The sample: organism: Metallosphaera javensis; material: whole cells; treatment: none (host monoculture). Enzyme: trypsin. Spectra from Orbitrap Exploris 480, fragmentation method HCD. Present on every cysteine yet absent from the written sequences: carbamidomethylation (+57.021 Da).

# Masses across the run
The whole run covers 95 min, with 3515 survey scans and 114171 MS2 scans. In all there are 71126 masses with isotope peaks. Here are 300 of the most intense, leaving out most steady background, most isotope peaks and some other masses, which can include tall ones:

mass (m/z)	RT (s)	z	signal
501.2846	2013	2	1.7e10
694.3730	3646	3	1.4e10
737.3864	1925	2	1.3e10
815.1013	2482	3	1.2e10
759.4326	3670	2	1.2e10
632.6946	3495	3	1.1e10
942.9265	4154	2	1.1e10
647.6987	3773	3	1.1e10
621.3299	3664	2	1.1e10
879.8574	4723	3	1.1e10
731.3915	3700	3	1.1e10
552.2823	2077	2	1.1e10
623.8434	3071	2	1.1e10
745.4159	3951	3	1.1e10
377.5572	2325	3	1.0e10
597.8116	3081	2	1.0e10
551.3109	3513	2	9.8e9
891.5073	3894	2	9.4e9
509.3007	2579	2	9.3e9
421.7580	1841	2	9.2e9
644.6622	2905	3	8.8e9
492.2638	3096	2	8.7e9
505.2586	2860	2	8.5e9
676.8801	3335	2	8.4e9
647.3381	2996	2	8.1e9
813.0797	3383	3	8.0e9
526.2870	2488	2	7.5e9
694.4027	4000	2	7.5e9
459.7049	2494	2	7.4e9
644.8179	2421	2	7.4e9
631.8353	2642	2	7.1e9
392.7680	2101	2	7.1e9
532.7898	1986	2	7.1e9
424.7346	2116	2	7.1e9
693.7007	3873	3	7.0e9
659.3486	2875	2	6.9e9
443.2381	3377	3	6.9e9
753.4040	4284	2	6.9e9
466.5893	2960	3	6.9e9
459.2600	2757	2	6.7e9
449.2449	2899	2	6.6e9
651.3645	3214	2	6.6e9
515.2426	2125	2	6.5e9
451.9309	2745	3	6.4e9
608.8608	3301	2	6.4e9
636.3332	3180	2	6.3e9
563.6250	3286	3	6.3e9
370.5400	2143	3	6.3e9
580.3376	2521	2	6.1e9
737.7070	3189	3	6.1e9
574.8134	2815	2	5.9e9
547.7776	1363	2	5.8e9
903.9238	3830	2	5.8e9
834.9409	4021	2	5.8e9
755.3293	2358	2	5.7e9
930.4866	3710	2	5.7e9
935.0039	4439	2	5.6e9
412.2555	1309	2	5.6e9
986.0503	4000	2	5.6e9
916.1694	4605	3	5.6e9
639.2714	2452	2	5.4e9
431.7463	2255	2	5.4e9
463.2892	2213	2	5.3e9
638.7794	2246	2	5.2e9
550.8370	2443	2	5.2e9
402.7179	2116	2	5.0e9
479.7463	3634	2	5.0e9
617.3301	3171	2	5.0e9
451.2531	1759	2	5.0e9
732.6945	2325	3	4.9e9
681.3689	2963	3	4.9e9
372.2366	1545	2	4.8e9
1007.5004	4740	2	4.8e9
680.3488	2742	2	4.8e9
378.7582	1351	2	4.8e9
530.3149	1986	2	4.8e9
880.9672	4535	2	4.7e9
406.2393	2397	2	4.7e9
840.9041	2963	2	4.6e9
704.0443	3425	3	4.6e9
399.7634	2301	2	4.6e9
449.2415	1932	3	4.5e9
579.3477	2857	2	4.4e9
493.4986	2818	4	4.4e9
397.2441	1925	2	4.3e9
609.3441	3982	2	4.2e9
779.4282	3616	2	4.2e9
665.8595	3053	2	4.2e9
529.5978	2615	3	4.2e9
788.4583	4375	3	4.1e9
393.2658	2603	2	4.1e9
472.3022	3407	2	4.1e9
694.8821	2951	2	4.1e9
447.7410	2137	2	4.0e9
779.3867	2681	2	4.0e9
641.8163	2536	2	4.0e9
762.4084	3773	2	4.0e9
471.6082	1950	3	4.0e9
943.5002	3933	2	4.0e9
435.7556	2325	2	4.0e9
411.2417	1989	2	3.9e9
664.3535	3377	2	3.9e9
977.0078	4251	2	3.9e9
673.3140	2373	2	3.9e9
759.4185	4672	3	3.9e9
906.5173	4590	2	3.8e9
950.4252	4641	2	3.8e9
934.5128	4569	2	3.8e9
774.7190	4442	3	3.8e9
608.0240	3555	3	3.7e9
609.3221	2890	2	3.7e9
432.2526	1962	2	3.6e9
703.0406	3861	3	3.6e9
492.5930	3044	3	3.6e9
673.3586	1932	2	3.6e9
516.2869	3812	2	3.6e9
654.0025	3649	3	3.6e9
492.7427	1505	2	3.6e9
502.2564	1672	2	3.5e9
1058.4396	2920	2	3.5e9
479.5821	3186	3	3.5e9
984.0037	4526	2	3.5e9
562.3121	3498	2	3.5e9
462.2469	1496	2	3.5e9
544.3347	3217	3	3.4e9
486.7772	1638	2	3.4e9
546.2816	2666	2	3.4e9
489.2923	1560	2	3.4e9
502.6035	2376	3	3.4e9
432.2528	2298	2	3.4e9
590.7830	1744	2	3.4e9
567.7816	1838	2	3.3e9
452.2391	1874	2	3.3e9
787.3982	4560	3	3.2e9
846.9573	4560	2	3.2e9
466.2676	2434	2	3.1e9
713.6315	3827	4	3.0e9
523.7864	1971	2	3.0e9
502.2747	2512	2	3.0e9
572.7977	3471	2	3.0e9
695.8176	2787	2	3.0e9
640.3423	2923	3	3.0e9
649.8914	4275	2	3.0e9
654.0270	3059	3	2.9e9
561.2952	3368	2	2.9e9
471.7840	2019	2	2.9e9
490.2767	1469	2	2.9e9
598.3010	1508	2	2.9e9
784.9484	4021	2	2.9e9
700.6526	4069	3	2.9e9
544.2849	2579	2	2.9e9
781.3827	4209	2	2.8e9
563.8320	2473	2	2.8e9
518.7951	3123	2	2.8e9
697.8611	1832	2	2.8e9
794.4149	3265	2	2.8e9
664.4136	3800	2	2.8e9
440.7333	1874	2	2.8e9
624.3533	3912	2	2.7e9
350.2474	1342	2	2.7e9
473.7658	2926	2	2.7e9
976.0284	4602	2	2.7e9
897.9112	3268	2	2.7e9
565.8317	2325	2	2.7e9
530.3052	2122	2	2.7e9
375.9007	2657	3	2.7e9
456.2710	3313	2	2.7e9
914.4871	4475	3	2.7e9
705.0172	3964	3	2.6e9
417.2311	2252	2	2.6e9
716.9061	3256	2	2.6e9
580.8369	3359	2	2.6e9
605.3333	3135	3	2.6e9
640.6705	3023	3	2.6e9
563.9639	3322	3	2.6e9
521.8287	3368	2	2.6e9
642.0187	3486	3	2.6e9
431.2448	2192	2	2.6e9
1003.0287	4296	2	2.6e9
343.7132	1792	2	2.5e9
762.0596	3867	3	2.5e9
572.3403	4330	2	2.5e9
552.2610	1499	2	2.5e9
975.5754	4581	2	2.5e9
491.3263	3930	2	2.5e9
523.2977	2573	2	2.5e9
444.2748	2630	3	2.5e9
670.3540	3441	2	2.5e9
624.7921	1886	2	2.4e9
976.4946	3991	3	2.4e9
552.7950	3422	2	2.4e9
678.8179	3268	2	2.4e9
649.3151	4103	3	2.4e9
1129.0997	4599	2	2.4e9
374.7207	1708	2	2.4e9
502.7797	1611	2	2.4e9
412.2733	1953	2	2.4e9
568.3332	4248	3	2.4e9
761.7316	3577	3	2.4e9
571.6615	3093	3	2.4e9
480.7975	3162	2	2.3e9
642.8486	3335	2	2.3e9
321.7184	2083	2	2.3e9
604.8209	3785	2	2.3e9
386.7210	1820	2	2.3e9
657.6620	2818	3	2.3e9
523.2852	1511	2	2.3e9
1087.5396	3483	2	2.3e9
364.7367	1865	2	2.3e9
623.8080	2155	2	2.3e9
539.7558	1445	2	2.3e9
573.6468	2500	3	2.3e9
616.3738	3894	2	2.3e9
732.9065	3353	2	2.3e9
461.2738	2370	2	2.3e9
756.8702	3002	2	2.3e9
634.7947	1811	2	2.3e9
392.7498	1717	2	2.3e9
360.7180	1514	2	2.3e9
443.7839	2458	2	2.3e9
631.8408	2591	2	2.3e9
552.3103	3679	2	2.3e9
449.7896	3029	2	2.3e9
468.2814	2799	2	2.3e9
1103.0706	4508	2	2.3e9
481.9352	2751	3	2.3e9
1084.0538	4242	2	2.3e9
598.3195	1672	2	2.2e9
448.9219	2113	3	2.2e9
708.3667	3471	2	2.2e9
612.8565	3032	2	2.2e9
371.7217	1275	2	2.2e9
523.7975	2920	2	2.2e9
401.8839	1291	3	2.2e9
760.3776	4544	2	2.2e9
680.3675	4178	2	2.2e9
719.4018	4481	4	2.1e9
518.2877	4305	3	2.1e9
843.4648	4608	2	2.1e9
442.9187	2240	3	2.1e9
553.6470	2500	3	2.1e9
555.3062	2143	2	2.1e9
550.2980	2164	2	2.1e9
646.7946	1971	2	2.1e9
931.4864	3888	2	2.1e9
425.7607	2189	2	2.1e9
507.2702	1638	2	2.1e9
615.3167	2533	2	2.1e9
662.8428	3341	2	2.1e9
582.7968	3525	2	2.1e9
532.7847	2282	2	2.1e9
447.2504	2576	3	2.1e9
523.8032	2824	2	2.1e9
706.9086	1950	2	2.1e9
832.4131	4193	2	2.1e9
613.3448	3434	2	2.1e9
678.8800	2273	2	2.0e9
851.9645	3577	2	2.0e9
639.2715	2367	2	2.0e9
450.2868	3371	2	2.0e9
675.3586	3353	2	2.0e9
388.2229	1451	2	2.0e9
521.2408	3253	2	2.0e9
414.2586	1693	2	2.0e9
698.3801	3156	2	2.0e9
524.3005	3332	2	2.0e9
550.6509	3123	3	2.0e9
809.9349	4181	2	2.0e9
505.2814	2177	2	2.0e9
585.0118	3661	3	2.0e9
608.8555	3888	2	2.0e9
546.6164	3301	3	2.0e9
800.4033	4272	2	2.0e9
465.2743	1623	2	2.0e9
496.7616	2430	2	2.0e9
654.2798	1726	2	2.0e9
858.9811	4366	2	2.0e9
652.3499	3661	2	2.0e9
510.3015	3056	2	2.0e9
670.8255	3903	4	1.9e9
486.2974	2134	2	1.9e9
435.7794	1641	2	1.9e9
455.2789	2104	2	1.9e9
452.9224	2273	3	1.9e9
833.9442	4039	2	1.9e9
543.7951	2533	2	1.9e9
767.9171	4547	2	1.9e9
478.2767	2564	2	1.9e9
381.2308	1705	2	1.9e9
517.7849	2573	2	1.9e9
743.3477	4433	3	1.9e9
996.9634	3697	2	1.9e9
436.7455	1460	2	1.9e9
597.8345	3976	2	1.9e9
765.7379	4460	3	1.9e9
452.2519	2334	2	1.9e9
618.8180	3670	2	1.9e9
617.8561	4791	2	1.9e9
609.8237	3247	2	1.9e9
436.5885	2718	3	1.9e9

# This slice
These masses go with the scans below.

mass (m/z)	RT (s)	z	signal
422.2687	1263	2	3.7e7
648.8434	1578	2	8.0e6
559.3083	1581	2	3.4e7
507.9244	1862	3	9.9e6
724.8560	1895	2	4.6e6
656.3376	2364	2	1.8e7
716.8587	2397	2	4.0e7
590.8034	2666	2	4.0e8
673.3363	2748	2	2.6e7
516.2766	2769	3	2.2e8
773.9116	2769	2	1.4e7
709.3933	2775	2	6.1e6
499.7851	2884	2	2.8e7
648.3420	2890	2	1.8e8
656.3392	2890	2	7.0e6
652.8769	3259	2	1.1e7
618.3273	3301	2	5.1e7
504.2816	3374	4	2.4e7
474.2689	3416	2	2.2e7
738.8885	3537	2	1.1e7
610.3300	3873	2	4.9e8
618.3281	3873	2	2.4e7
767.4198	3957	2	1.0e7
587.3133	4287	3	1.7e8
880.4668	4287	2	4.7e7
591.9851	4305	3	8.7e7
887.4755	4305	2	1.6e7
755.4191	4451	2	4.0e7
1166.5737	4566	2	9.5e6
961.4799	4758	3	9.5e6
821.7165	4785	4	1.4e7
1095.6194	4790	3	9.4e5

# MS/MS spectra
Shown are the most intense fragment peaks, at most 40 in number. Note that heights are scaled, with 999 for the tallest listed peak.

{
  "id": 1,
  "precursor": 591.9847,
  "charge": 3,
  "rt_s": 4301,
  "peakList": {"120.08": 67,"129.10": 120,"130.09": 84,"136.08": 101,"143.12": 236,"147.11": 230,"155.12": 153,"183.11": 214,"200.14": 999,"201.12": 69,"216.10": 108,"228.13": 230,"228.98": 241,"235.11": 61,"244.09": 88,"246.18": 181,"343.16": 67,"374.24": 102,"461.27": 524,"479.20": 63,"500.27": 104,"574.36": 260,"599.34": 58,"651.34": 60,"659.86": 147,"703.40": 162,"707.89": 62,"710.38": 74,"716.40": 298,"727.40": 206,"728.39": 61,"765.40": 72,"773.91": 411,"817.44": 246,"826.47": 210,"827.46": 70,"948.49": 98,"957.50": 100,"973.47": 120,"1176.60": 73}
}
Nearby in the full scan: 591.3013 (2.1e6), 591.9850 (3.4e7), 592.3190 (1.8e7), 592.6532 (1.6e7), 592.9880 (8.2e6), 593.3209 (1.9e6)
Annotated peaks: y1 (147.11) | y2 (246.18) | y4 (374.24) | y5 (461.27) | y6 (574.36) | y7 (703.40) | y8 (817.44) | y9 (948.49) | y11 (1176.60) | y12++ (659.86) | y13++ (716.40) | y14++ (773.91) | b2 (228.13) | b3 (343.16) | b6 (727.40) | b7 (826.47) | b8 (957.50) | y1-H2O (129.10) | y1-NH3 (130.09) | y12-NH3++ (651.34) | y13-NH3++ (707.89) | y14-NH3++ (765.40) | b6-NH3 (710.38) | a2 (200.14) | internal-IS-H2O (183.11) | internal-IS (201.12) | internal-SGA (216.10) | internal-NE (244.09) | internal-DIK(+14.02)E (500.27)
Sequence: NLDIK(+14.02)EVMNEISGAVK 0.85; or NLDIKE(+14.02)VMNEISGAVK 0.05
The peaks do not settle the modification site.

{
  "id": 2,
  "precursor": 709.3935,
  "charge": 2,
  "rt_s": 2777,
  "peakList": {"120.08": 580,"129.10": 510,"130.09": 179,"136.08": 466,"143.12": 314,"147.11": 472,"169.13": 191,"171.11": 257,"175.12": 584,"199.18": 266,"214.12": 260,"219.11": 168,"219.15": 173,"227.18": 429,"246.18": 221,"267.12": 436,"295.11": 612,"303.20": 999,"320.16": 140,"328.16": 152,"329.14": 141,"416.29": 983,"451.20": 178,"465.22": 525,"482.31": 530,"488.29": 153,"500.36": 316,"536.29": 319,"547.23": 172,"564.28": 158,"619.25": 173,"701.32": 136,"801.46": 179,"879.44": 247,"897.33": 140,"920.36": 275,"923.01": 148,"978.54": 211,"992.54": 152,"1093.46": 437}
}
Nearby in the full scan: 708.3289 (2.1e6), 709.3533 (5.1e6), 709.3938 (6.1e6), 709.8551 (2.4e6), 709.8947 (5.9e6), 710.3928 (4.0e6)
Annotated peaks: y1 (147.11) | b2 (214.12) | b3 (328.16) | y1-H2O (129.10) | y1-NH3 (130.09) | b6-NH3 (701.32) | imm(Y) (136.08)
Sequence: VNNLNYVVNQIK 0.35; or GRDGPLTGLTFGVK 0.20; or another sequence or form 0.45
The fragments do not clearly separate these candidates.

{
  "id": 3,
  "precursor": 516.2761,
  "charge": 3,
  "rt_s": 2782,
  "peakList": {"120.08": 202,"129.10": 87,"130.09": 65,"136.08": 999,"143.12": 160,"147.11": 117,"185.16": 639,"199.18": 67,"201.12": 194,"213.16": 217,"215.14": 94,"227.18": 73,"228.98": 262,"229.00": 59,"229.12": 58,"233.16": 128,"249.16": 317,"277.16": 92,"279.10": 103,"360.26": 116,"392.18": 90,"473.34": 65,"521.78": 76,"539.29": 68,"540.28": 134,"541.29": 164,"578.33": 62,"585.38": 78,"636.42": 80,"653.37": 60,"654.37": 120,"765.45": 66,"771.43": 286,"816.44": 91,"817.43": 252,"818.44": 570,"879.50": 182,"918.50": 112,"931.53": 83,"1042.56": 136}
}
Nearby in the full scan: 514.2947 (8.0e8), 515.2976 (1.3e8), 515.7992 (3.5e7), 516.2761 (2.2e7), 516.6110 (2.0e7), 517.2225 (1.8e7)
Annotated peaks: y1 (147.11) | y3 (360.26) | y4 (473.34) | y5 (636.42) | y6 (765.45) | y7 (879.50) | y8 (1042.56) | y8++ (521.78) | y9++ (578.33) | b2 (277.16) | b3 (392.18) | y1-H2O (129.10) | y1-NH3 (130.09) | a2 (249.16) | imm(Y) (136.08)
Sequence: IYDLYNEYIAK(+14.02)K 0.90

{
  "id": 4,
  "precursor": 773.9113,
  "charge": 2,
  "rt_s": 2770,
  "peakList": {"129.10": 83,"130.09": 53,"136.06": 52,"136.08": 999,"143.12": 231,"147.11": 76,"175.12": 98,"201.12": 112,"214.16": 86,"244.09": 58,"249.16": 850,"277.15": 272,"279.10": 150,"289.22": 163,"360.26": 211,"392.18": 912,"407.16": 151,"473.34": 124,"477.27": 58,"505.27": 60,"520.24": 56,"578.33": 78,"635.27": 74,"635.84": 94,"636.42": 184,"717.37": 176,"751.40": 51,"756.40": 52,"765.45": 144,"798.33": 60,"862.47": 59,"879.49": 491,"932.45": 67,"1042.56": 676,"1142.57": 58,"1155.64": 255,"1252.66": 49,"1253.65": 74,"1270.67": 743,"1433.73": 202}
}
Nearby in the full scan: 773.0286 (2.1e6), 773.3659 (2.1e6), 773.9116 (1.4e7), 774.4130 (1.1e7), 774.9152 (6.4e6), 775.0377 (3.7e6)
Same neutral mass as scan 3, at another charge and at about the same time. Recurring here: that scan's b3, y1, y3, y4, y6, y7, y8 and y9++.
Annotated peaks: y1 (147.11) | y2 (289.22) | y3 (360.26) | y4 (473.34) | y6 (765.45) | y7 (879.49) | y8 (1042.56) | y9 (1155.64) | y9++ (578.33) | y10 (1270.67) | y10++ (635.84) | y11 (1433.73) | y11++ (717.37) | b2 (277.15) | b3 (392.18) | b4 (505.27) | y1-H2O (129.10) | y1-NH3 (130.09) | y7-NH3 (862.47) | y10-H2O (1252.66) | y10-NH3 (1253.65) | a2 (249.16) | a4 (477.27) | internal-AK(+14.02) (214.16) | internal-NE (244.09) | internal-YD (279.10) | internal-YNE (407.16) | internal-LYNE (520.24) | imm(Y) (136.08)
Sequence: IYDLYNEYIAK(+14.02)K 0.90

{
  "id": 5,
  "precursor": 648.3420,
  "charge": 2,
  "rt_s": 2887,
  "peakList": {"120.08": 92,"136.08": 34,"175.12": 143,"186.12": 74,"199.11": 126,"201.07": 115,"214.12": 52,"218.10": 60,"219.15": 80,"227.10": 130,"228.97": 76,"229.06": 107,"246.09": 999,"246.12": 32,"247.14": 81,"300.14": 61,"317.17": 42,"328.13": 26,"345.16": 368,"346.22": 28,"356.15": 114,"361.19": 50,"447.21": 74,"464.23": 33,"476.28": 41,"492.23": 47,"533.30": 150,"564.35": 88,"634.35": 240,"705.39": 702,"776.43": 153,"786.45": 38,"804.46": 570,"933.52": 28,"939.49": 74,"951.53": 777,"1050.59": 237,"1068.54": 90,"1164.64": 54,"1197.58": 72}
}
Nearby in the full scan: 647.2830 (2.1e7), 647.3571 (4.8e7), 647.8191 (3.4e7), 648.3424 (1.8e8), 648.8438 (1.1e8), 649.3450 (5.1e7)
Annotated peaks: y1 (175.12) | y4 (476.28) | y5 (533.30) | y6 (634.35) | y7 (705.39) | y8 (804.46) | y9 (951.53) | y10 (1050.59) | y11 (1164.64) | b2 (246.09) | b3 (345.16) | b4 (492.23) | y8-H2O (786.45) | y9-H2O (933.52) | b2-NH3 (229.06) | b3-NH3 (328.13) | a2 (218.10) | a3 (317.17) | a4 (464.23) | internal-NV-CO (186.12) | internal-NV (214.12) | internal-VF-CO (219.15) | internal-VF (247.14) | internal-VFV (346.22) | internal-NVF (361.19) | imm(F) (120.08)
Sequence: MNVFVATGSTLR 0.99

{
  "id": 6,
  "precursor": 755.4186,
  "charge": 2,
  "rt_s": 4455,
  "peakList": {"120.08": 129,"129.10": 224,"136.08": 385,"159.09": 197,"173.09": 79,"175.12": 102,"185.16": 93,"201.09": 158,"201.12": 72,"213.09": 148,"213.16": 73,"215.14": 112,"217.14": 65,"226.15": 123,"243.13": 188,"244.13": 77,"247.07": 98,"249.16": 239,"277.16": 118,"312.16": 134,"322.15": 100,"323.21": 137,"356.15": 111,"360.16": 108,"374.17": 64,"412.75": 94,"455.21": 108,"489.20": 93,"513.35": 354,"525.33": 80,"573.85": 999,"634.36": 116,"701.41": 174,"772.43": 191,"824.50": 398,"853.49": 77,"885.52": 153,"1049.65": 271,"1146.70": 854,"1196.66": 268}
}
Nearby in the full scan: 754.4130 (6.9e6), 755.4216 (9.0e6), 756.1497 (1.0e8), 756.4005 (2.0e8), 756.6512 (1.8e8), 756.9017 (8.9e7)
Annotated peaks: y1 (175.12) | y8 (772.43) | y9 (885.52) | y12 (1196.66) | b2 (201.09) | a2 (173.09)
Sequence: EALPDVLAGVAEIGR 0.90
Likely also present: WYNGPTLEEALDMLEIPPKPVDKPLR, charge 4, m/z 756.15; its peaks: y4 (513.35) | y7 (824.50) | y9 (1049.65) | y10 (1146.70)

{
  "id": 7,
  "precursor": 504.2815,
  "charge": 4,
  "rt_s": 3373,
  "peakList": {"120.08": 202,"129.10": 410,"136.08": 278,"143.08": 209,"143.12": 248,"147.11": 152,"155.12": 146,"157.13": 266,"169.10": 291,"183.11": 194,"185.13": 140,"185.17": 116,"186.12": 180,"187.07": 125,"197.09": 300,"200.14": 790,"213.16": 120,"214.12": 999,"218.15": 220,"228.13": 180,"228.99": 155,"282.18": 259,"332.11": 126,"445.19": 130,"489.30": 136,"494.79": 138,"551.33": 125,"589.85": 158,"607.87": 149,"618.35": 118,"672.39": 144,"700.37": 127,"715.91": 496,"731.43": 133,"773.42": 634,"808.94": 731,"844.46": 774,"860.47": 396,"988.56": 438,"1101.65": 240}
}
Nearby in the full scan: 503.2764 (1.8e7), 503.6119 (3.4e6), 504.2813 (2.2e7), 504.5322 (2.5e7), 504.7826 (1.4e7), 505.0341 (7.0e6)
Annotated peaks: y1 (147.11) | y2 (218.15) | y4 (489.30) | y5 (618.35) | y6 (731.43) | y7 (860.47) | y8 (988.56) | y8++ (494.79) | y9 (1101.65) | y9++ (551.33) | y10++ (607.87) | y11++ (672.39) | y12++ (715.91) | y13++ (773.42) | y14++ (808.94) | y15++ (844.46) | b2 (214.12) | y1-H2O (129.10) | y2-H2O (200.14) | b2-NH3 (197.09) | a2 (186.12) | internal-AA (143.08) | internal-IA-CO (157.13) | internal-IA (185.13) | internal-AD (187.07) | internal-NI (228.13) | internal-DSEL (445.19)
Sequence: VNIAADSELIKEIEK(+14.02)EAK 0.65; or VNIAADSELIKEIEKE(+14.02)AK 0.20
The peaks do not settle the modification site.

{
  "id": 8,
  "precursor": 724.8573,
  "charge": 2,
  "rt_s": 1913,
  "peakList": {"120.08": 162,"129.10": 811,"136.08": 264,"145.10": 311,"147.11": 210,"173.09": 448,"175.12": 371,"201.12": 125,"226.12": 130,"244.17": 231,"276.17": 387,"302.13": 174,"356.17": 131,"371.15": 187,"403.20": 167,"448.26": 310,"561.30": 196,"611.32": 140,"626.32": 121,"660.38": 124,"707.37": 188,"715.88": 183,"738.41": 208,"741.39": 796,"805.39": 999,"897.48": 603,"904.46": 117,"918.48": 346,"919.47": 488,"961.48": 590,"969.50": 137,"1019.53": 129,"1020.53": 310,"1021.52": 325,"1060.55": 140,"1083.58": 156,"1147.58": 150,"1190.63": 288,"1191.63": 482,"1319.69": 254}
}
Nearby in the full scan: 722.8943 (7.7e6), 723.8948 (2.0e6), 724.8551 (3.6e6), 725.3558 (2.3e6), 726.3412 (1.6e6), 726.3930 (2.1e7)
Annotated peaks: y1 (175.12) | y5 (561.30) | y7 (805.39) | y7++ (403.20) | y8 (904.46) | y9 (961.48) | y10 (1060.55) | y11 (1147.58) | b2 (173.09) | b3 (302.13) | b8 (741.39) | y9-CH4SO (897.48) | y11-CH4SO (1083.58) | b4-H2O (371.15) | b7-H2O (626.32) | a2 (145.10)
Sequence: TAESVGVPM(+15.99)SVAER 0.99

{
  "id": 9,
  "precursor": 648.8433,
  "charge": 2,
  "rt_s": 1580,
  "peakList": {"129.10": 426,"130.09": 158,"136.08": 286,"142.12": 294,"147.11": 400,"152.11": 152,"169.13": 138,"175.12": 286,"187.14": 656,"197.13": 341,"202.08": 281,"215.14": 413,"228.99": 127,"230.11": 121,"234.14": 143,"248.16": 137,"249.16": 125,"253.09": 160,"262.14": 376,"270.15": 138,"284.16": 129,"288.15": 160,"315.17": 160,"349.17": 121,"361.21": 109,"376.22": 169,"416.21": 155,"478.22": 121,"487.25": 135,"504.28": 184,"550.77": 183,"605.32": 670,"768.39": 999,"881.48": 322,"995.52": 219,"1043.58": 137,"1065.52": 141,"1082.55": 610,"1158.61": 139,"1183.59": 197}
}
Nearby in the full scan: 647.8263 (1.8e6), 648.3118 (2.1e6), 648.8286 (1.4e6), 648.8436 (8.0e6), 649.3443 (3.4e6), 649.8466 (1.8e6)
Annotated peaks: y1 (147.11) | y2 (248.16) | y3 (376.22) | y4 (504.28) | y5 (605.32) | y6 (768.39) | y7 (881.48) | y8 (995.52) | y9 (1082.55) | y10 (1183.59) | b2 (215.14) | b4 (416.21) | y1-H2O (129.10) | y1-NH3 (130.09) | y4-NH3 (487.25) | y9-NH3 (1065.52) | b2-H2O (197.13) | b3-H2O (284.16) | a2 (187.14) | internal-SN (202.08) | internal-TQ (230.11) | internal-SNL (315.17) | imm(Y) (136.08)
Sequence: LTSNLYTQQTK 0.99

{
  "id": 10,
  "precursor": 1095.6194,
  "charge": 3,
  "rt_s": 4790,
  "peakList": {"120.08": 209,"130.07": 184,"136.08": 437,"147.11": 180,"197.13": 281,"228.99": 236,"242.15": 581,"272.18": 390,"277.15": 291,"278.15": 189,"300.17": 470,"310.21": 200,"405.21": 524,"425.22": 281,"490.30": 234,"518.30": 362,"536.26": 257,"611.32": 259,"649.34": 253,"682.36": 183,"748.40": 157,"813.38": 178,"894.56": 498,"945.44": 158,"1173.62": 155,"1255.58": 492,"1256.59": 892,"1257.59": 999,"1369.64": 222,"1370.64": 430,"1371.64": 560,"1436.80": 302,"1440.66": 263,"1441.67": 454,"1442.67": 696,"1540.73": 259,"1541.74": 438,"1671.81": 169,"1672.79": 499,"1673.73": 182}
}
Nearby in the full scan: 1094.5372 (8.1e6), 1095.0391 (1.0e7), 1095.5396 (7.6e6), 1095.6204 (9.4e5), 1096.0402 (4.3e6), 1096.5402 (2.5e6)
Annotated peaks: y7 (894.56) | b2 (300.17) | a2 (272.18) | imm(F) (120.08) | imm(Y) (136.08)
Sequence: WLIPVLFVLGSSVYVHHIVDDPWPLILR isolated at M+1 0.30; or another sequence or form 0.70

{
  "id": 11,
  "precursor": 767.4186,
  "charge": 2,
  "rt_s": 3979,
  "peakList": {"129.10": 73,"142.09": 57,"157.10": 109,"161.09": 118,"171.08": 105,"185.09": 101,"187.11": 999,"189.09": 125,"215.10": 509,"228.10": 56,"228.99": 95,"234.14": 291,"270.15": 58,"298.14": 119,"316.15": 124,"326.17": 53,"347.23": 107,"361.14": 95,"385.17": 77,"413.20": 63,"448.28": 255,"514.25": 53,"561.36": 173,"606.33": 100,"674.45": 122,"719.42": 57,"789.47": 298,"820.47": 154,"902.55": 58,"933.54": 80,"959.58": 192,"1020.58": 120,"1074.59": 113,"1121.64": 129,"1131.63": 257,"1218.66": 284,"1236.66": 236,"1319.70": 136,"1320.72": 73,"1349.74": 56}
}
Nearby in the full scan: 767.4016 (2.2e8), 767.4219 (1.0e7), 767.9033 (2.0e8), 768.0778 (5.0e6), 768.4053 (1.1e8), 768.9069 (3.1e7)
Annotated peaks: -
Sequence: none found

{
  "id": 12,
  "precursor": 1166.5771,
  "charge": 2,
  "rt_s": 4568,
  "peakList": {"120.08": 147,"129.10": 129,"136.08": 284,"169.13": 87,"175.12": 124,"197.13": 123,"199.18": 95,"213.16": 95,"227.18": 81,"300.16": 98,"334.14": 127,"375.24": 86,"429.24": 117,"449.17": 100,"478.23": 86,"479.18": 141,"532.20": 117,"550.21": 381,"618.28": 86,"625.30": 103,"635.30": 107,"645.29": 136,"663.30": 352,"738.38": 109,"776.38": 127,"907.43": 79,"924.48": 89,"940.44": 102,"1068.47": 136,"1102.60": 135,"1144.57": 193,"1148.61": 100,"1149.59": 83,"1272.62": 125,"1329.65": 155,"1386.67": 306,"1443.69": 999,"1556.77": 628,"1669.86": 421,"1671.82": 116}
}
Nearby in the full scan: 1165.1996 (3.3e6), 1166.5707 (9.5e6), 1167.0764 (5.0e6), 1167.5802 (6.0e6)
Annotated peaks: y1 (175.12) | y3 (375.24) | y8 (924.48) | y10 (1144.57) | y12 (1272.62) | y13 (1329.65) | y14 (1386.67) | y15 (1443.69) | y16 (1556.77) | y17 (1669.86) | b4 (479.18) | b5 (550.21) | b6 (663.30) | b7 (776.38) | b5-H2O (532.20) | b6-H2O (645.29) | a6 (635.30) | internal-II-CO (199.18) | internal-II (227.18) | internal-DAI (300.16) | internal-FDA (334.14) | internal-DFDA (449.17) | imm(F) (120.08) | imm(Y) (136.08)
Sequence: TDFDAIILGGGGAGYTTAFELSR 0.99

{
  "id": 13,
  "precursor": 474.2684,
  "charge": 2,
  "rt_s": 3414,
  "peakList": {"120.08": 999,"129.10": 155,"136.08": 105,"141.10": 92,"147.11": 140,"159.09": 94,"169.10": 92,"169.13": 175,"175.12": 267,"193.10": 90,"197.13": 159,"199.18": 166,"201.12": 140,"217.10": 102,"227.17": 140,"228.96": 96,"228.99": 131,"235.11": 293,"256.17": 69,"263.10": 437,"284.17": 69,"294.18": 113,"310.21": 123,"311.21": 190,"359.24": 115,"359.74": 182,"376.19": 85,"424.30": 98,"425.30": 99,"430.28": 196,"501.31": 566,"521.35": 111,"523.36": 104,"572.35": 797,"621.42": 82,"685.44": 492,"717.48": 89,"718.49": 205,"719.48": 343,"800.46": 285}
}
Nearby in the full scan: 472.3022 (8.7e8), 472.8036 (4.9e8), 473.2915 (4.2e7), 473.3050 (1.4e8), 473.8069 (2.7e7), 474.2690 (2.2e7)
Annotated peaks: y1 (175.12) | y3 (359.24) | y4 (430.28) | y5 (501.31) | y6 (572.35) | y7 (685.44) | y8 (800.46) | b2 (263.10) | b3 (376.19) | a2 (235.11) | internal-LAA (256.17) | imm(F) (120.08)
Sequence: FDLAAALAR 0.99

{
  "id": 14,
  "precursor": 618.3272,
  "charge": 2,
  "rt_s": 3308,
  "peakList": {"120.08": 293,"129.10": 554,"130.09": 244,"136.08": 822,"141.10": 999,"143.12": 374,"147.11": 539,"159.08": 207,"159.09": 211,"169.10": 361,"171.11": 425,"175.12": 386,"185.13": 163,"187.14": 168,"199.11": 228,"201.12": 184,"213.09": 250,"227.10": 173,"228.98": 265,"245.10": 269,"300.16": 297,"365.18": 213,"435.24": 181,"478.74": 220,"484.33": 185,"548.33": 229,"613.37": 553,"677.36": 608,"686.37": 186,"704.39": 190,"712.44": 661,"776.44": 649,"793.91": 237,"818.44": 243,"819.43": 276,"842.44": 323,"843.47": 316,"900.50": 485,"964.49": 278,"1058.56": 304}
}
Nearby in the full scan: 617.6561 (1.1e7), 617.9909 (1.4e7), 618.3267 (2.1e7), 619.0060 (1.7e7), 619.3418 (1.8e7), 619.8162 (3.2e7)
Annotated peaks: y1 (175.12) | y3 (435.24) | y4 (548.33) | y5 (677.36) | y6 (776.44) | y8 (964.49) | b2 (171.11) | y4-CH4SO (484.33) | y5-CH4SO (613.37) | y6-CH4SO (712.44) | y7-CH4SO (843.47) | y8-CH4SO (900.50) | y10-CH4SO (1058.56) | a2 (143.12)
Sequence: LGTGMVELLM(+15.99)R 0.99

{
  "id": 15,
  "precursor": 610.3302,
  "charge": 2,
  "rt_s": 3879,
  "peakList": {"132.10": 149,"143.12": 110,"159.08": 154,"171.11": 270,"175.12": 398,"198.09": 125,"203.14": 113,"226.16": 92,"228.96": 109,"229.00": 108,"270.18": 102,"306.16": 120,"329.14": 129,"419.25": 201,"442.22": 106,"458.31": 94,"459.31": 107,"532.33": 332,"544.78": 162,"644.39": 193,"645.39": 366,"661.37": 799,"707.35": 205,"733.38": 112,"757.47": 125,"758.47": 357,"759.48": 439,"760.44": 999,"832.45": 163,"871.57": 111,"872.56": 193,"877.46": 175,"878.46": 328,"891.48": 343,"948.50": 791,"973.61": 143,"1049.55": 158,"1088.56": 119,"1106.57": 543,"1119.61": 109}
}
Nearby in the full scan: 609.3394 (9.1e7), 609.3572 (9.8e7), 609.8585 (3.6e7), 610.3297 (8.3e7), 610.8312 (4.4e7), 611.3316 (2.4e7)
Compared with scan 14, the neutral mass is about 15.99 Da lighter. Recurring here: scan 14's b2 and y1. Moved by the same mass: that scan's y3 to 419.25, y4 to 532.33, y5 to 661.37, y6 to 760.44, y8 to 948.50.
Annotated peaks: y1 (175.12) | y2 (306.16) | y3 (419.25) | y4 (532.33) | y5 (661.37) | y6 (760.44) | y7 (891.48) | y8 (948.50) | y9 (1049.55) | y10 (1106.57) | b2 (171.11) | y10-H2O (1088.56) | y10-H2O++ (544.78) | a2 (143.12) | internal-GT (159.08)
Sequence: LGTGMVELLMR 0.99

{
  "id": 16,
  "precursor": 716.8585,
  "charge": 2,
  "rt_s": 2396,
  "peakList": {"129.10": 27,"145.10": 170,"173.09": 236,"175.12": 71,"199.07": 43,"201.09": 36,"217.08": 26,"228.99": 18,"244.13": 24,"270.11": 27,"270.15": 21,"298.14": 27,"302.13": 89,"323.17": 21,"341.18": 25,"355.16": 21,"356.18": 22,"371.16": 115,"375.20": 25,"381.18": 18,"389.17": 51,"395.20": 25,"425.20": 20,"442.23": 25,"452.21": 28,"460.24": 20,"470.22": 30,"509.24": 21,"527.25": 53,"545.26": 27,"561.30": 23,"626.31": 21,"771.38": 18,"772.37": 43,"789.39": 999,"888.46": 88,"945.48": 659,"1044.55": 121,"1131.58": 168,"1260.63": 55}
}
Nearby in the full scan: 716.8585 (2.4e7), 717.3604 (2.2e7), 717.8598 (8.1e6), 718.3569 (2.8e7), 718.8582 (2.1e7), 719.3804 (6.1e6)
Compared with scan 8, the neutral mass is about 16.00 Da lighter. The peaks in common include that scan's b2, b3, y1 and y5. Moved by the same mass, divided by the ion's charge: that scan's y7 to 789.39, y7++ to 395.20, y8 to 888.46, y9 to 945.48, y10 to 1044.55.
Annotated peaks: y1 (175.12) | y3 (375.20) | y5 (561.30) | y7 (789.39) | y7++ (395.20) | y8 (888.46) | y9 (945.48) | y10 (1044.55) | y11 (1131.58) | y12 (1260.63) | b2 (173.09) | b3 (302.13) | b4 (389.17) | b6 (545.26) | y7-H2O (771.38) | y7-NH3 (772.37) | b4-H2O (371.16) | b5-H2O (470.22) | b6-H2O (527.25) | b7-H2O (626.31) | a2 (145.10) | internal-ES-H2O (199.07) | internal-AE (201.09) | internal-ES (217.08) | internal-SVG (244.13)
Sequence: TAESVGVPMSVAER 0.99

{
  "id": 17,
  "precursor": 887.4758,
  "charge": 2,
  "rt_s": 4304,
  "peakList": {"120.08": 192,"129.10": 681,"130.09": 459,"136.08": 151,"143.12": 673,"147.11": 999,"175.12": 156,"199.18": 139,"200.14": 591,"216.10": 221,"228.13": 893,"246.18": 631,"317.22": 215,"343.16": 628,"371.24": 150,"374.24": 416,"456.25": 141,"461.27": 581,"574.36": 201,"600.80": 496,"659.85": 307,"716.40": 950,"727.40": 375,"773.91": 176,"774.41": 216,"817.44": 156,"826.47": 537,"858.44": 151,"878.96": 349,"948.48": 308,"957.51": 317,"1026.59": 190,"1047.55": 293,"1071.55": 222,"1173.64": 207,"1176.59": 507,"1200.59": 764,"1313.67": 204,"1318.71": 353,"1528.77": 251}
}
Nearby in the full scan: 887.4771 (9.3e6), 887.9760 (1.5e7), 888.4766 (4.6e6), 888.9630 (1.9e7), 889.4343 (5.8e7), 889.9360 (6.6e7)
The same neutral mass as scan 1, at another charge and at about the same time. Recurring here: that scan's y5, y6, y8, y9, y11, y12++, y13++ and y14++.
Annotated peaks: y1 (147.11) | y2 (246.18) | y3 (317.22) | y4 (374.24) | y5 (461.27) | y6 (574.36) | y8 (817.44) | y9 (948.48) | y10 (1047.55) | y11 (1176.59) | y12 (1318.71) | y12++ (659.85) | y13++ (716.40) | y14++ (773.91) | b2 (228.13) | b3 (343.16) | b4 (456.25) | b6 (727.40) | b7 (826.47) | b8 (957.51) | b9 (1071.55) | b10 (1200.59) | b10++ (600.80) | b11 (1313.67) | b14 (1528.77) | y1-H2O (129.10) | y1-NH3 (130.09) | a2 (200.14) | p-NH3++ (878.96) | internal-SGA (216.10) | y14++ isotope (774.41)
Sequence: NLDIK(+14.02)EVMNEISGAVK 0.90

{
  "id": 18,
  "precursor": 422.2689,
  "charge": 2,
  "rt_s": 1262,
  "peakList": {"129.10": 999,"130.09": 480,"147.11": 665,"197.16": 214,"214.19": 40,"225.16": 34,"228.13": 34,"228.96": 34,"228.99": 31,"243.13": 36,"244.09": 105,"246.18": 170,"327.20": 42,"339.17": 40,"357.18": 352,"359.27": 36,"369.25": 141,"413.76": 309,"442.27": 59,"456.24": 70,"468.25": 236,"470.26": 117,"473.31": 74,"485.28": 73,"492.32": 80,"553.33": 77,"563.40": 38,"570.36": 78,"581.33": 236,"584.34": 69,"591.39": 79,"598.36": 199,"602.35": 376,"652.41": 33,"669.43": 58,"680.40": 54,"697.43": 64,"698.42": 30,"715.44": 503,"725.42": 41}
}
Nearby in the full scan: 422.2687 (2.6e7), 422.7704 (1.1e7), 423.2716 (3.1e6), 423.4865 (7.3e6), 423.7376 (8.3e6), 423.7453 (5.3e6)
Annotated peaks: y1 (147.11) | y2 (246.18) | y3 (359.27) | y4 (473.31) | y5 (602.35) | y6 (715.44) | b4 (485.28) | b5 (598.36) | b6 (697.43) | y1-H2O (129.10) | y1-NH3 (130.09) | y5-H2O (584.34) | b2-NH3 (225.16) | b4-NH3 (468.25) | b5-NH3 (581.33) | b6-NH3 (680.40) | a2 (214.19) | a5 (570.36) | a6 (669.43) | p-NH3++ (413.76) | internal-NL (228.13) | internal-IE (243.13) | internal-EN (244.09) | internal-NLV (327.20) | internal-IEN-H2O (339.17) | internal-IEN (357.18) | internal-IENL (470.26)
Sequence: KIENLVK 0.99

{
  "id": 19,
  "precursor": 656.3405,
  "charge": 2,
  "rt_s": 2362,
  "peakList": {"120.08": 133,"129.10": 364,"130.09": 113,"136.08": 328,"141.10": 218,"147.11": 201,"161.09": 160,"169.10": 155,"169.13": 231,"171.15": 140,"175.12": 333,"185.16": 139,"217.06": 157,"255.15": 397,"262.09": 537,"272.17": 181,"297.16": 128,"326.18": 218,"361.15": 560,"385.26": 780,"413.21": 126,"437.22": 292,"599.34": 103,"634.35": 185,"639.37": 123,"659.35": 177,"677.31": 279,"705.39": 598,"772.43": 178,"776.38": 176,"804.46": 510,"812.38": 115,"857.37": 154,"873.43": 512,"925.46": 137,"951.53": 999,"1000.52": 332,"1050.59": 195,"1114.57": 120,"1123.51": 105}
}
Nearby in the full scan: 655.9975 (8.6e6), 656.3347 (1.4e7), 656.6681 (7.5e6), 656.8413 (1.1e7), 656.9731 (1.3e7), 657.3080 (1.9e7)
Relative to scan 5, this peptide measures about 16.00 Da heavier. Recurring here: that scan's y1, y6, y7, y8, y9 and y10. Shifted by that mass: scan 5's b2 to 262.09, b3 to 361.15.
Annotated peaks: y1 (175.12) | y6 (634.35) | y7 (705.39) | y8 (804.46) | y9 (951.53) | y10 (1050.59) | b2 (262.09) | b3 (361.15) | b3-CH4SO (297.16) | imm(F) (120.08)
Sequence: M(+15.99)NVFVATGSTLR 0.99
Likely also present: YYKEVELPAPVDENTAK, charge 3, m/z 656.00; its peaks: y1 (147.11) | y6 (677.31) | y7 (776.38) | b6 (812.38) | y8 (873.43) | b7 (925.46)

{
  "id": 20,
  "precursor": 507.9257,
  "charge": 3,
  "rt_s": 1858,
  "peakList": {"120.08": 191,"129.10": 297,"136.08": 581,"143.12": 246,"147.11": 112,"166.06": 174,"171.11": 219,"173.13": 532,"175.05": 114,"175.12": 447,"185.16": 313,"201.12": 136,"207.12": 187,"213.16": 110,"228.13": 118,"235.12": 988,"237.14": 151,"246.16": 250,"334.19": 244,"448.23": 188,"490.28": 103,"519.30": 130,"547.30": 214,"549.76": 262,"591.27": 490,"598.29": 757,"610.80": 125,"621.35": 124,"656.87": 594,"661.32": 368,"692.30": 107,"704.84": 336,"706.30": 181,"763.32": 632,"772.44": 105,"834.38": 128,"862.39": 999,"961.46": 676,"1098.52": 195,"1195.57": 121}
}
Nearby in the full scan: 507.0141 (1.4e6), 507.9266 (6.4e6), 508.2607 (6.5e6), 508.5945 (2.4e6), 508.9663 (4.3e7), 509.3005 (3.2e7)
Annotated peaks: y1 (175.12) | y2 (246.16) | y5 (591.27) | y6 (706.30) | y7 (763.32) | y8 (862.39) | y9 (961.46) | y10 (1098.52) | y10++ (549.76) | y11 (1195.57) | y11++ (598.29) | y14++ (704.84) | b2 (171.11) | b3 (228.13) | a2 (143.12) | internal-PH-CO (207.12) | internal-PH (235.12) | internal-HV (237.14) | internal-VPH (334.19) | internal-PHVVG (490.28)
Sequence: IGGVPHVVGDS(+27.99)TEAR 0.60; or IGGVPHVVGDST(+27.99)EAR 0.25
The peaks do not settle the modification site.

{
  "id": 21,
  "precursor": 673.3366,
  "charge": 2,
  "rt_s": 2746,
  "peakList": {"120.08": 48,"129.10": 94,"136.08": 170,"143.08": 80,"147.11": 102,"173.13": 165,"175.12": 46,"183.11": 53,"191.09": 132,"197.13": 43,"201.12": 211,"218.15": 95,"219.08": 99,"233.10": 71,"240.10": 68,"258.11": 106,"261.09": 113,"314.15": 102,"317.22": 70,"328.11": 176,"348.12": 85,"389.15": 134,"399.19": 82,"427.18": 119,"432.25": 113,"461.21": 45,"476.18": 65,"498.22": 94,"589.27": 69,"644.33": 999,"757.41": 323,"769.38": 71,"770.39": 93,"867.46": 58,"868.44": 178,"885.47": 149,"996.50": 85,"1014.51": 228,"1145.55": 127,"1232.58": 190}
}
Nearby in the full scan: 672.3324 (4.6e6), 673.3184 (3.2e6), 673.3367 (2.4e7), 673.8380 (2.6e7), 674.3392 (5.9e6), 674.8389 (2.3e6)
Annotated peaks: y1 (147.11) | y2 (218.15) | y3 (317.22) | y4 (432.25) | y6 (644.33) | y7 (757.41) | y8 (885.47) | y9 (1014.51) | y10 (1145.55) | y11 (1232.58) | b2 (201.12) | b4 (461.21) | b5 (589.27) | y1-H2O (129.10) | y8-H2O (867.46) | y8-NH3 (868.44) | y9-H2O (996.50) | b2-H2O (183.11) | b3-H2O (314.15) | a2 (173.13) | internal-SM-CO (191.09) | internal-SM (219.08) | internal-ME-CO (233.10) | internal-EQ-H2O (240.10) | internal-EQ (258.11) | internal-ME (261.09) | internal-PDD (328.11) | internal-SME (348.12) | internal-MEQ (389.15) | internal-PDDV (427.18) | internal-SMEQ (476.18) | internal-PDDVA (498.22)
Sequence: ISMEQLPDDVAK 0.99

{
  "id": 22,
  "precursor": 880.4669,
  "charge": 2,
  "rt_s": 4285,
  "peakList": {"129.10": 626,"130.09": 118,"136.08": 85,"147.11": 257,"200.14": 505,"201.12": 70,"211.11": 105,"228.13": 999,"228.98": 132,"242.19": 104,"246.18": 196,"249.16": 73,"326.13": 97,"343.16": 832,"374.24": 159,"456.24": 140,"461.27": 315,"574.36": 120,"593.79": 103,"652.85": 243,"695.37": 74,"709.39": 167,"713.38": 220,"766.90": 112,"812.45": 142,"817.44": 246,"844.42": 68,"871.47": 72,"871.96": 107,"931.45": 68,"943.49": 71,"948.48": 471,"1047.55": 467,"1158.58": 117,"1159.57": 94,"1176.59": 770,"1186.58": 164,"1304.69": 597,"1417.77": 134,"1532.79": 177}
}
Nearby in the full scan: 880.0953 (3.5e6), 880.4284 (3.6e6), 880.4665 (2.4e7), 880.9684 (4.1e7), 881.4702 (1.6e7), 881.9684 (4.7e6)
Relative to scan 1, this peptide measures about 14.01 Da lighter. Shared peaks include scan 1's y1, y2, y4, y5, y6, y8, y9 and y11. Moved by the same mass, divided by the ion's charge: scan 1's b6 to 713.38, b7 to 812.45, b8 to 943.49, y12++ to 652.85, y13++ to 709.39.
Annotated peaks: y1 (147.11) | y2 (246.18) | y4 (374.24) | y5 (461.27) | y6 (574.36) | y8 (817.44) | y9 (948.48) | y10 (1047.55) | y11 (1176.59) | y12 (1304.69) | y12++ (652.85) | y13 (1417.77) | y13++ (709.39) | y14 (1532.79) | y14++ (766.90) | b2 (228.13) | b3 (343.16) | b4 (456.24) | b6 (713.38) | b7 (812.45) | b8 (943.49) | b10 (1186.58) | b10++ (593.79) | y1-H2O (129.10) | y1-NH3 (130.09) | y11-H2O (1158.58) | y11-NH3 (1159.57) | b2-NH3 (211.11) | b3-NH3 (326.13) | b6-H2O (695.37) | a2 (200.14) | p-H2O++ (871.47) | p-NH3++ (871.96) | internal-IS (201.12) | internal-IK (242.19)
Sequence: NLDIKEVMNEISGAVK 0.99

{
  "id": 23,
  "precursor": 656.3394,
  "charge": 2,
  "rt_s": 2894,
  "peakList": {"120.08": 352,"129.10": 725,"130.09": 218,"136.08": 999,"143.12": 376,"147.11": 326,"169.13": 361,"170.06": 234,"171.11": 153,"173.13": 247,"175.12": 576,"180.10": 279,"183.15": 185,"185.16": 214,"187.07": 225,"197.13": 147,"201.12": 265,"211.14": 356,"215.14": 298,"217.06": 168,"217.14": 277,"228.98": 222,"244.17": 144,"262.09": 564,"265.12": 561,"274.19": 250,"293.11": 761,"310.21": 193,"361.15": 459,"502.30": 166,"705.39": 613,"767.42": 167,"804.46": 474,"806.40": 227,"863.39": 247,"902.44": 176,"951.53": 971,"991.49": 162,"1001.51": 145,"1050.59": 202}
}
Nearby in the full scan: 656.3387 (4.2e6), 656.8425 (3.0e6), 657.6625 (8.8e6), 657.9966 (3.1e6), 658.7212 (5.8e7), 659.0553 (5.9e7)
Same precursor as scan 19, but 9 min later. Recurring here: that scan's b2, b3, y1, y7, y8, y9 and y10.
Annotated peaks: y1 (175.12) | y7 (705.39) | y8 (804.46) | y9 (951.53) | y10 (1050.59) | b2 (262.09) | b3 (361.15) | imm(F) (120.08)
Sequence: M(+15.99)NVFVATGSTLR 0.90

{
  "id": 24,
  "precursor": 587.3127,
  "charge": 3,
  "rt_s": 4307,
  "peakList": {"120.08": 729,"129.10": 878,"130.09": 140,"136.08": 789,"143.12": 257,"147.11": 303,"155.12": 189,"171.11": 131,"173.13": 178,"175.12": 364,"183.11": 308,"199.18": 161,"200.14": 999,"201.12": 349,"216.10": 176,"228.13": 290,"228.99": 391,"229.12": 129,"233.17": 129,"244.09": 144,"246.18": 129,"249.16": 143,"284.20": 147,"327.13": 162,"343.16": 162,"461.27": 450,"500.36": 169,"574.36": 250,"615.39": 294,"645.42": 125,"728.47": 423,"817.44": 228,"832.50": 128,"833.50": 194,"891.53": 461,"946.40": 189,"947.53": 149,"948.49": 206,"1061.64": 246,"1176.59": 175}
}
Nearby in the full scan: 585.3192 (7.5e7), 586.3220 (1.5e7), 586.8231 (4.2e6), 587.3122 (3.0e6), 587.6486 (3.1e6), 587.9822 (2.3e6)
The same neutral mass as scan 22, at another charge and at about the same time. The peaks in common include scan 22's b3, y1, y2, y5, y6, y8, y9 and y11.
Annotated peaks: y1 (147.11) | y2 (246.18) | y5 (461.27) | y6 (574.36) | y8 (817.44) | y9 (948.49) | y11 (1176.59) | b2 (228.13) | b3 (343.16) | y1-H2O (129.10) | y1-NH3 (130.09) | a2 (200.14) | internal-SGA (216.10)
Sequence: NLDIKEVMNEISGAVK 0.99

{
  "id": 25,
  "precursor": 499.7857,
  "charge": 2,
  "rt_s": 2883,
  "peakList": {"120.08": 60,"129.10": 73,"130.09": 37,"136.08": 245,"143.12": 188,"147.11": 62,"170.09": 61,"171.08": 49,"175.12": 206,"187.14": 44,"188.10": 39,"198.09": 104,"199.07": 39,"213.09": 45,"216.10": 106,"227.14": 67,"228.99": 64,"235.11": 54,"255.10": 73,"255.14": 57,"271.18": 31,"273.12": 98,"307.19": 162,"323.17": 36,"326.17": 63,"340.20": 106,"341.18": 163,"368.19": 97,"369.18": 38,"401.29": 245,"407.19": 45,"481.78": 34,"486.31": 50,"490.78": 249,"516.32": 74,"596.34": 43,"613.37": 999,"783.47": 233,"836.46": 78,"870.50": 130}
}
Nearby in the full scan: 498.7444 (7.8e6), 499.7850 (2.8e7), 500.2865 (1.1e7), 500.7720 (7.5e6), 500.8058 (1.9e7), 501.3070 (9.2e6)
Annotated peaks: y1 (175.12) | y3 (401.29) | y4 (516.32) | y5 (613.37) | y5++ (307.19) | y7 (783.47) | y8 (870.50) | b2 (216.10) | b3 (273.12) | y2-NH3 (271.18) | y5-NH3 (596.34) | b2-H2O (198.09) | b2-NH3 (199.07) | b4-H2O (368.19) | b4-NH3 (369.18) | a2 (188.10) | p-H2O++ (490.78) | internal-PD (213.09) | internal-IPD (326.17)
Sequence: QSGIPDLLR 0.99

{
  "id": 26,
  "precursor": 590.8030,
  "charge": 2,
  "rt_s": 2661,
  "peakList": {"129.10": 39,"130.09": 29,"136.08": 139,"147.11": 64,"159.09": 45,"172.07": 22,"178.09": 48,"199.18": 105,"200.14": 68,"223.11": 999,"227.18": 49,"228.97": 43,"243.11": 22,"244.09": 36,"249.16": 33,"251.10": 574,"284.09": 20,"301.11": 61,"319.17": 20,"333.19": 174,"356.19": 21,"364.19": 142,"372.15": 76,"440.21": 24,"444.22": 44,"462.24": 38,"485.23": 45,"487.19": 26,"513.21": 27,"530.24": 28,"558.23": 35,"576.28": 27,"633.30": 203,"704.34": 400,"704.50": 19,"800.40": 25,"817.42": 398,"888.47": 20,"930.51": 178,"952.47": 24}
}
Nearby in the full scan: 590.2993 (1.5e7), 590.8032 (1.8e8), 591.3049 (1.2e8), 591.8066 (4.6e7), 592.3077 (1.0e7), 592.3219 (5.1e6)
Annotated peaks: y1 (147.11) | y2 (333.19) | y3 (462.24) | y4 (576.28) | y5 (633.30) | y6 (704.34) | y7 (817.42) | y8 (930.51) | b2 (251.10) | b3 (364.19) | y1-H2O (129.10) | y1-NH3 (130.09) | y3-H2O (444.22) | y7-NH3 (800.40) | a2 (223.11) | internal-GN (172.07) | internal-IL-CO (199.18) | internal-IL (227.18) | internal-AGN (243.11) | internal-NE (244.09) | internal-GNE (301.11) | internal-LAGN (356.19) | internal-AGNE (372.15) | internal-GNEW (487.19) | imm(Y) (136.08) | imm(W) (159.09)
Sequence: SYILAGNEWK 0.99

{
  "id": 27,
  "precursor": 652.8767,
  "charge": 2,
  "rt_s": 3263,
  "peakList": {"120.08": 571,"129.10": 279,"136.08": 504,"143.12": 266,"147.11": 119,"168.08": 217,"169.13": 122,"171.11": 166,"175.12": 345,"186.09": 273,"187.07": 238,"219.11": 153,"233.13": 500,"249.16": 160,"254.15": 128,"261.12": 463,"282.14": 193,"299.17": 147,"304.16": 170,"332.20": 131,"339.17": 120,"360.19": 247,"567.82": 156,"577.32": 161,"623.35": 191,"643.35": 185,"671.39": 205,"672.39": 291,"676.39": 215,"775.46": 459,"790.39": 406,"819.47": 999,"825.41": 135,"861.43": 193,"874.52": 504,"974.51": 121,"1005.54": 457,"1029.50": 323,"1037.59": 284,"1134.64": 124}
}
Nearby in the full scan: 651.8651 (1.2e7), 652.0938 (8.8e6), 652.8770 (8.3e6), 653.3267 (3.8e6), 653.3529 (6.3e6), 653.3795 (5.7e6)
Annotated peaks: y1 (147.11) | y5 (577.32) | y6 (676.39) | y7 (775.46) | y8 (874.52) | y9 (1037.59) | y10 (1134.64) | y10++ (567.82) | b2 (171.11) | y1-H2O (129.10) | a2 (143.12) | internal-PYV (360.19) | imm(Y) (136.08)
Sequence: VAPYVVVLESTK 0.99

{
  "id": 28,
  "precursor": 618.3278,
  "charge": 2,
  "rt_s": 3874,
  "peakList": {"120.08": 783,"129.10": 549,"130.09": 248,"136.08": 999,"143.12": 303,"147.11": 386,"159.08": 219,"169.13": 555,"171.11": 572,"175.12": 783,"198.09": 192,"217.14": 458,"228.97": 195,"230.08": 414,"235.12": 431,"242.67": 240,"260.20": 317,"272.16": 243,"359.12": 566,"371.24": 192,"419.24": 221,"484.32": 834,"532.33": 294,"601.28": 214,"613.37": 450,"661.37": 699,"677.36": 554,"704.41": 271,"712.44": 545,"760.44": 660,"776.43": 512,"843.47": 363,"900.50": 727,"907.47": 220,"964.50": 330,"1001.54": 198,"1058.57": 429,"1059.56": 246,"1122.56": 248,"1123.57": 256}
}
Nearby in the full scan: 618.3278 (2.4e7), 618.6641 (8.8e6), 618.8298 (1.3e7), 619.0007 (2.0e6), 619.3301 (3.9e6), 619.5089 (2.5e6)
The same precursor as scan 14, but 9 min later. A modification may sit on another residue here, which would move the fragments between the two sites. Shared peaks include that scan's b2, y1 and y8.
Annotated peaks: y1 (175.12) | y3 (419.24) | y4 (532.33) | y5 (661.37) | y6 (760.44) | y7 (907.47) | y8 (964.50) | y10 (1122.56) | b2 (171.11) | b3 (272.16) | y7-CH4SO (843.47) | y8-CH4SO (900.50) | y9-CH4SO (1001.54) | y10-CH4SO (1058.57) | a2 (143.12) | y10 isotope (1123.57)
Sequence: LGTGM(+15.99)VELLMR 0.99

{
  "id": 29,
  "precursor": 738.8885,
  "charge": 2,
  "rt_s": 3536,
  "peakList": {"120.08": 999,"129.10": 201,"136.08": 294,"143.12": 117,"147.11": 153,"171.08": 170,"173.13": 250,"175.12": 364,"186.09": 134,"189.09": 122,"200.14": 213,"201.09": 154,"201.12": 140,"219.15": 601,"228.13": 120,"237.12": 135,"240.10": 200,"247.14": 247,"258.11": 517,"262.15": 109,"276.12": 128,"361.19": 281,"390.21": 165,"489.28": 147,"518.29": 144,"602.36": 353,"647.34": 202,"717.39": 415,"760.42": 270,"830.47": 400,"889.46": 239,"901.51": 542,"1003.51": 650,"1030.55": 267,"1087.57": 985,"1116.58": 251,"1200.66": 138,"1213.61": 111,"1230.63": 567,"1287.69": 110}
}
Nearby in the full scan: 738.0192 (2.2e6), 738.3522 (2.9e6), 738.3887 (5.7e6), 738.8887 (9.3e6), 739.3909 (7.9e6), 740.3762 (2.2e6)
Annotated peaks: y1 (175.12) | y4 (518.29) | y5 (647.34) | y6 (760.42) | y7 (889.46) | y8 (1003.51) | y9 (1116.58) | y10 (1230.63) | b2 (247.14) | b3 (361.19) | y10-NH3 (1213.61) | a2 (219.15) | internal-NL-CO (200.14) | internal-NL (228.13) | imm(F) (120.08)
Sequence: FVNLNELELTER 0.99
Likely also present: TSSLGEALDLVQSR, charge 2, m/z 738.39; its peaks: b2 (189.09) | y2 (262.15) | b3 (276.12) | y3 (390.21) | y4 (489.28) | y5 (602.36) | y6 (717.39) | y7 (830.47) | y8 (901.51) | y9 (1030.55) | y10 (1087.57) | y11 (1200.66) | y12 (1287.69)

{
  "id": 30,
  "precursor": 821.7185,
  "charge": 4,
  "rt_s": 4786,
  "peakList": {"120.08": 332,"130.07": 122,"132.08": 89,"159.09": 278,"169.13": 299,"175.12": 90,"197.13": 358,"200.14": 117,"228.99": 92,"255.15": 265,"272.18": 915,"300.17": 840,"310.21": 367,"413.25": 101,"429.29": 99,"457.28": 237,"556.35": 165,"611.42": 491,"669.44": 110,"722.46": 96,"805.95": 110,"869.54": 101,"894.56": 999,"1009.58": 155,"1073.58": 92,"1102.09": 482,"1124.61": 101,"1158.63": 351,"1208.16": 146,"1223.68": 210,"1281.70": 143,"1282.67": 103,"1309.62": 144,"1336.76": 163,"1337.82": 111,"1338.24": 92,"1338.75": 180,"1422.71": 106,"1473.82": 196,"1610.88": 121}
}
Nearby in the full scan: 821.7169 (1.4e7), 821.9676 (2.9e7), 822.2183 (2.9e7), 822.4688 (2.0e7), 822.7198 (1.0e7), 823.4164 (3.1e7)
Annotated peaks: y1 (175.12) | y5 (611.42) | y7 (894.56) | y8 (1009.58) | y9 (1124.61) | y10 (1223.68) | y11 (1336.76) | y12 (1473.82) | y13 (1610.88) | y13++ (805.95) | y18++ (1073.58) | y19++ (1102.09) | y20++ (1158.63) | y21++ (1208.16) | y22++ (1281.70) | y23++ (1338.24) | b2 (300.17) | b3 (413.25) | b6 (722.46) | b7 (869.54) | a2 (272.18) | internal-PV-CO (169.13) | internal-PV (197.13) | internal-IPV (310.21) | internal-PVLF (457.28) | internal-PVLFV (556.35) | internal-PVLFVL (669.44) | imm(F) (120.08) | imm(W) (159.09) | y23++ isotope (1338.75)
Sequence: WLIPVLFVLGSSVYVHHIVDDPWPLILR 0.99

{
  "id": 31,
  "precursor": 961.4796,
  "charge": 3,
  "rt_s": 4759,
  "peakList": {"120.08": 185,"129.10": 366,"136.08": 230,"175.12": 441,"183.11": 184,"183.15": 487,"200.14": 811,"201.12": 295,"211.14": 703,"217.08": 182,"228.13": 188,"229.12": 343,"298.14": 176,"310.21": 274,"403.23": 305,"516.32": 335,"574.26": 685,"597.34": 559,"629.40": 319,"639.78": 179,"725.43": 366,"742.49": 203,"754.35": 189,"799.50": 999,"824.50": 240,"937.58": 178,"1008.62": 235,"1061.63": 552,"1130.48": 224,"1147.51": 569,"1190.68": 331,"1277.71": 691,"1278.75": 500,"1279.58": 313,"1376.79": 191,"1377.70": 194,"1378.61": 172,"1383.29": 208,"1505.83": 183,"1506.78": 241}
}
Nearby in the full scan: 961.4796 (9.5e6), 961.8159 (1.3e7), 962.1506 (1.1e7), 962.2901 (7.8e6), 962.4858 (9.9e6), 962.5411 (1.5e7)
Annotated peaks: y1 (175.12) | y3 (403.23) | y4 (516.32) | y5 (629.40) | y6 (742.49) | y7 (799.50) | y9 (1061.63) | y10 (1190.68) | y11 (1277.71) | y12 (1376.79) | y13 (1505.83) | y23++ (1377.70) | b9 (1147.51) | b9++ (574.26) | b10++ (639.78) | b9-NH3 (1130.48) | internal-VE-CO (201.12) | internal-SE (217.08) | internal-VE (229.12) | imm(F) (120.08) | imm(Y) (136.08)
Sequence: QFHTEFLEDMVEVSEVYGLLIVER 0.99

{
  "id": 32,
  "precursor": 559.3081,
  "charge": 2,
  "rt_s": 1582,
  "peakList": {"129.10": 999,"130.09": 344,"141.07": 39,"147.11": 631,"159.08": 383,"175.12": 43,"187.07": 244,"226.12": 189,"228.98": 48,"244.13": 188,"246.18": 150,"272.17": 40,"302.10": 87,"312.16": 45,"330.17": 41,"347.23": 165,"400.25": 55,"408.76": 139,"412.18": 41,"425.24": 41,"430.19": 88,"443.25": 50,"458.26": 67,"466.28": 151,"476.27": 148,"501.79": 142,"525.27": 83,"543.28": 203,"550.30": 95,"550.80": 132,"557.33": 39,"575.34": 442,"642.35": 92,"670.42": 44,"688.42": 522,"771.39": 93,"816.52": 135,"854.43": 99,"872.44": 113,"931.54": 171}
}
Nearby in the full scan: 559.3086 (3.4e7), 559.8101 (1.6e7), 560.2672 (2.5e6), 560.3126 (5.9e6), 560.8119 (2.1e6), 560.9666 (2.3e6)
Annotated peaks: y1 (147.11) | y2 (246.18) | y3 (347.23) | y4 (476.27) | y5 (575.34) | y6 (688.42) | y7 (816.52) | y7++ (408.76) | y8 (931.54) | y8++ (466.28) | y9++ (501.79) | b2 (187.07) | b3 (302.10) | b4 (430.19) | b5 (543.28) | b6 (642.35) | b7 (771.39) | b8 (872.44) | y1-H2O (129.10) | y1-NH3 (130.09) | y4-H2O (458.26) | y5-H2O (557.33) | y6-H2O (670.42) | y7-NH3++ (400.25) | b4-H2O (412.18) | b5-H2O (525.27) | b8-H2O (854.43) | a2 (159.08) | p-H2O++ (550.30) | p-NH3++ (550.80) | internal-DK (244.13) | internal-VET-H2O (312.16) | internal-VET (330.17) | internal-IVET (443.25)
Sequence: DADKIVETVK 0.99

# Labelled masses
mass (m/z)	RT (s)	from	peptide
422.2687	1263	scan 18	KIENLVK
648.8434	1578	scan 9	LTSNLYTQQTK
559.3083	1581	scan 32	DADKIVETVK
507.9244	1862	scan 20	IGGVPHVVGDS(+27.99)TEAR (site uncertain)
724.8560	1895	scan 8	TAESVGVPM(+15.99)SVAER
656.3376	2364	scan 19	M(+15.99)NVFVATGSTLR
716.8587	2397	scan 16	TAESVGVPMSVAER
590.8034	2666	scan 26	SYILAGNEWK
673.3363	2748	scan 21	ISMEQLPDDVAK
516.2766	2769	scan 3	IYDLYNEYIAK(+14.02)K
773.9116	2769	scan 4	IYDLYNEYIAK(+14.02)K
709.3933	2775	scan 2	VNNLNYVVNQIK (only a guess)
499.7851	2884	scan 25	QSGIPDLLR
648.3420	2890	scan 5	MNVFVATGSTLR
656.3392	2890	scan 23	M(+15.99)NVFVATGSTLR
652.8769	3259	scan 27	VAPYVVVLESTK
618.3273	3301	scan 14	LGTGMVELLM(+15.99)R
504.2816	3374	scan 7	VNIAADSELIKEIEK(+14.02)EAK (site uncertain)
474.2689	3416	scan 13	FDLAAALAR
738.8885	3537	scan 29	FVNLNELELTER
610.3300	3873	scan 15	LGTGMVELLMR
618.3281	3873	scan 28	LGTGM(+15.99)VELLMR
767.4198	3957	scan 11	unknown
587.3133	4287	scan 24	NLDIKEVMNEISGAVK
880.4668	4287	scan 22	NLDIKEVMNEISGAVK
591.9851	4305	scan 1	NLDIK(+14.02)EVMNEISGAVK (site uncertain)
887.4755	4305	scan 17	NLDIK(+14.02)EVMNEISGAVK
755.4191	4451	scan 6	EALPDVLAGVAEIGR
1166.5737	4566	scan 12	TDFDAIILGGGGAGYTTAFELSR
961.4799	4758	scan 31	QFHTEFLEDMVEVSEVYGLLIVER
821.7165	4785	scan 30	WLIPVLFVLGSSVYVHHIVDDPWPLILR
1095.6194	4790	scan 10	WLIPVLFVLGSSVYVHHIVDDPWPLILR isolated at M+1 (only a guess)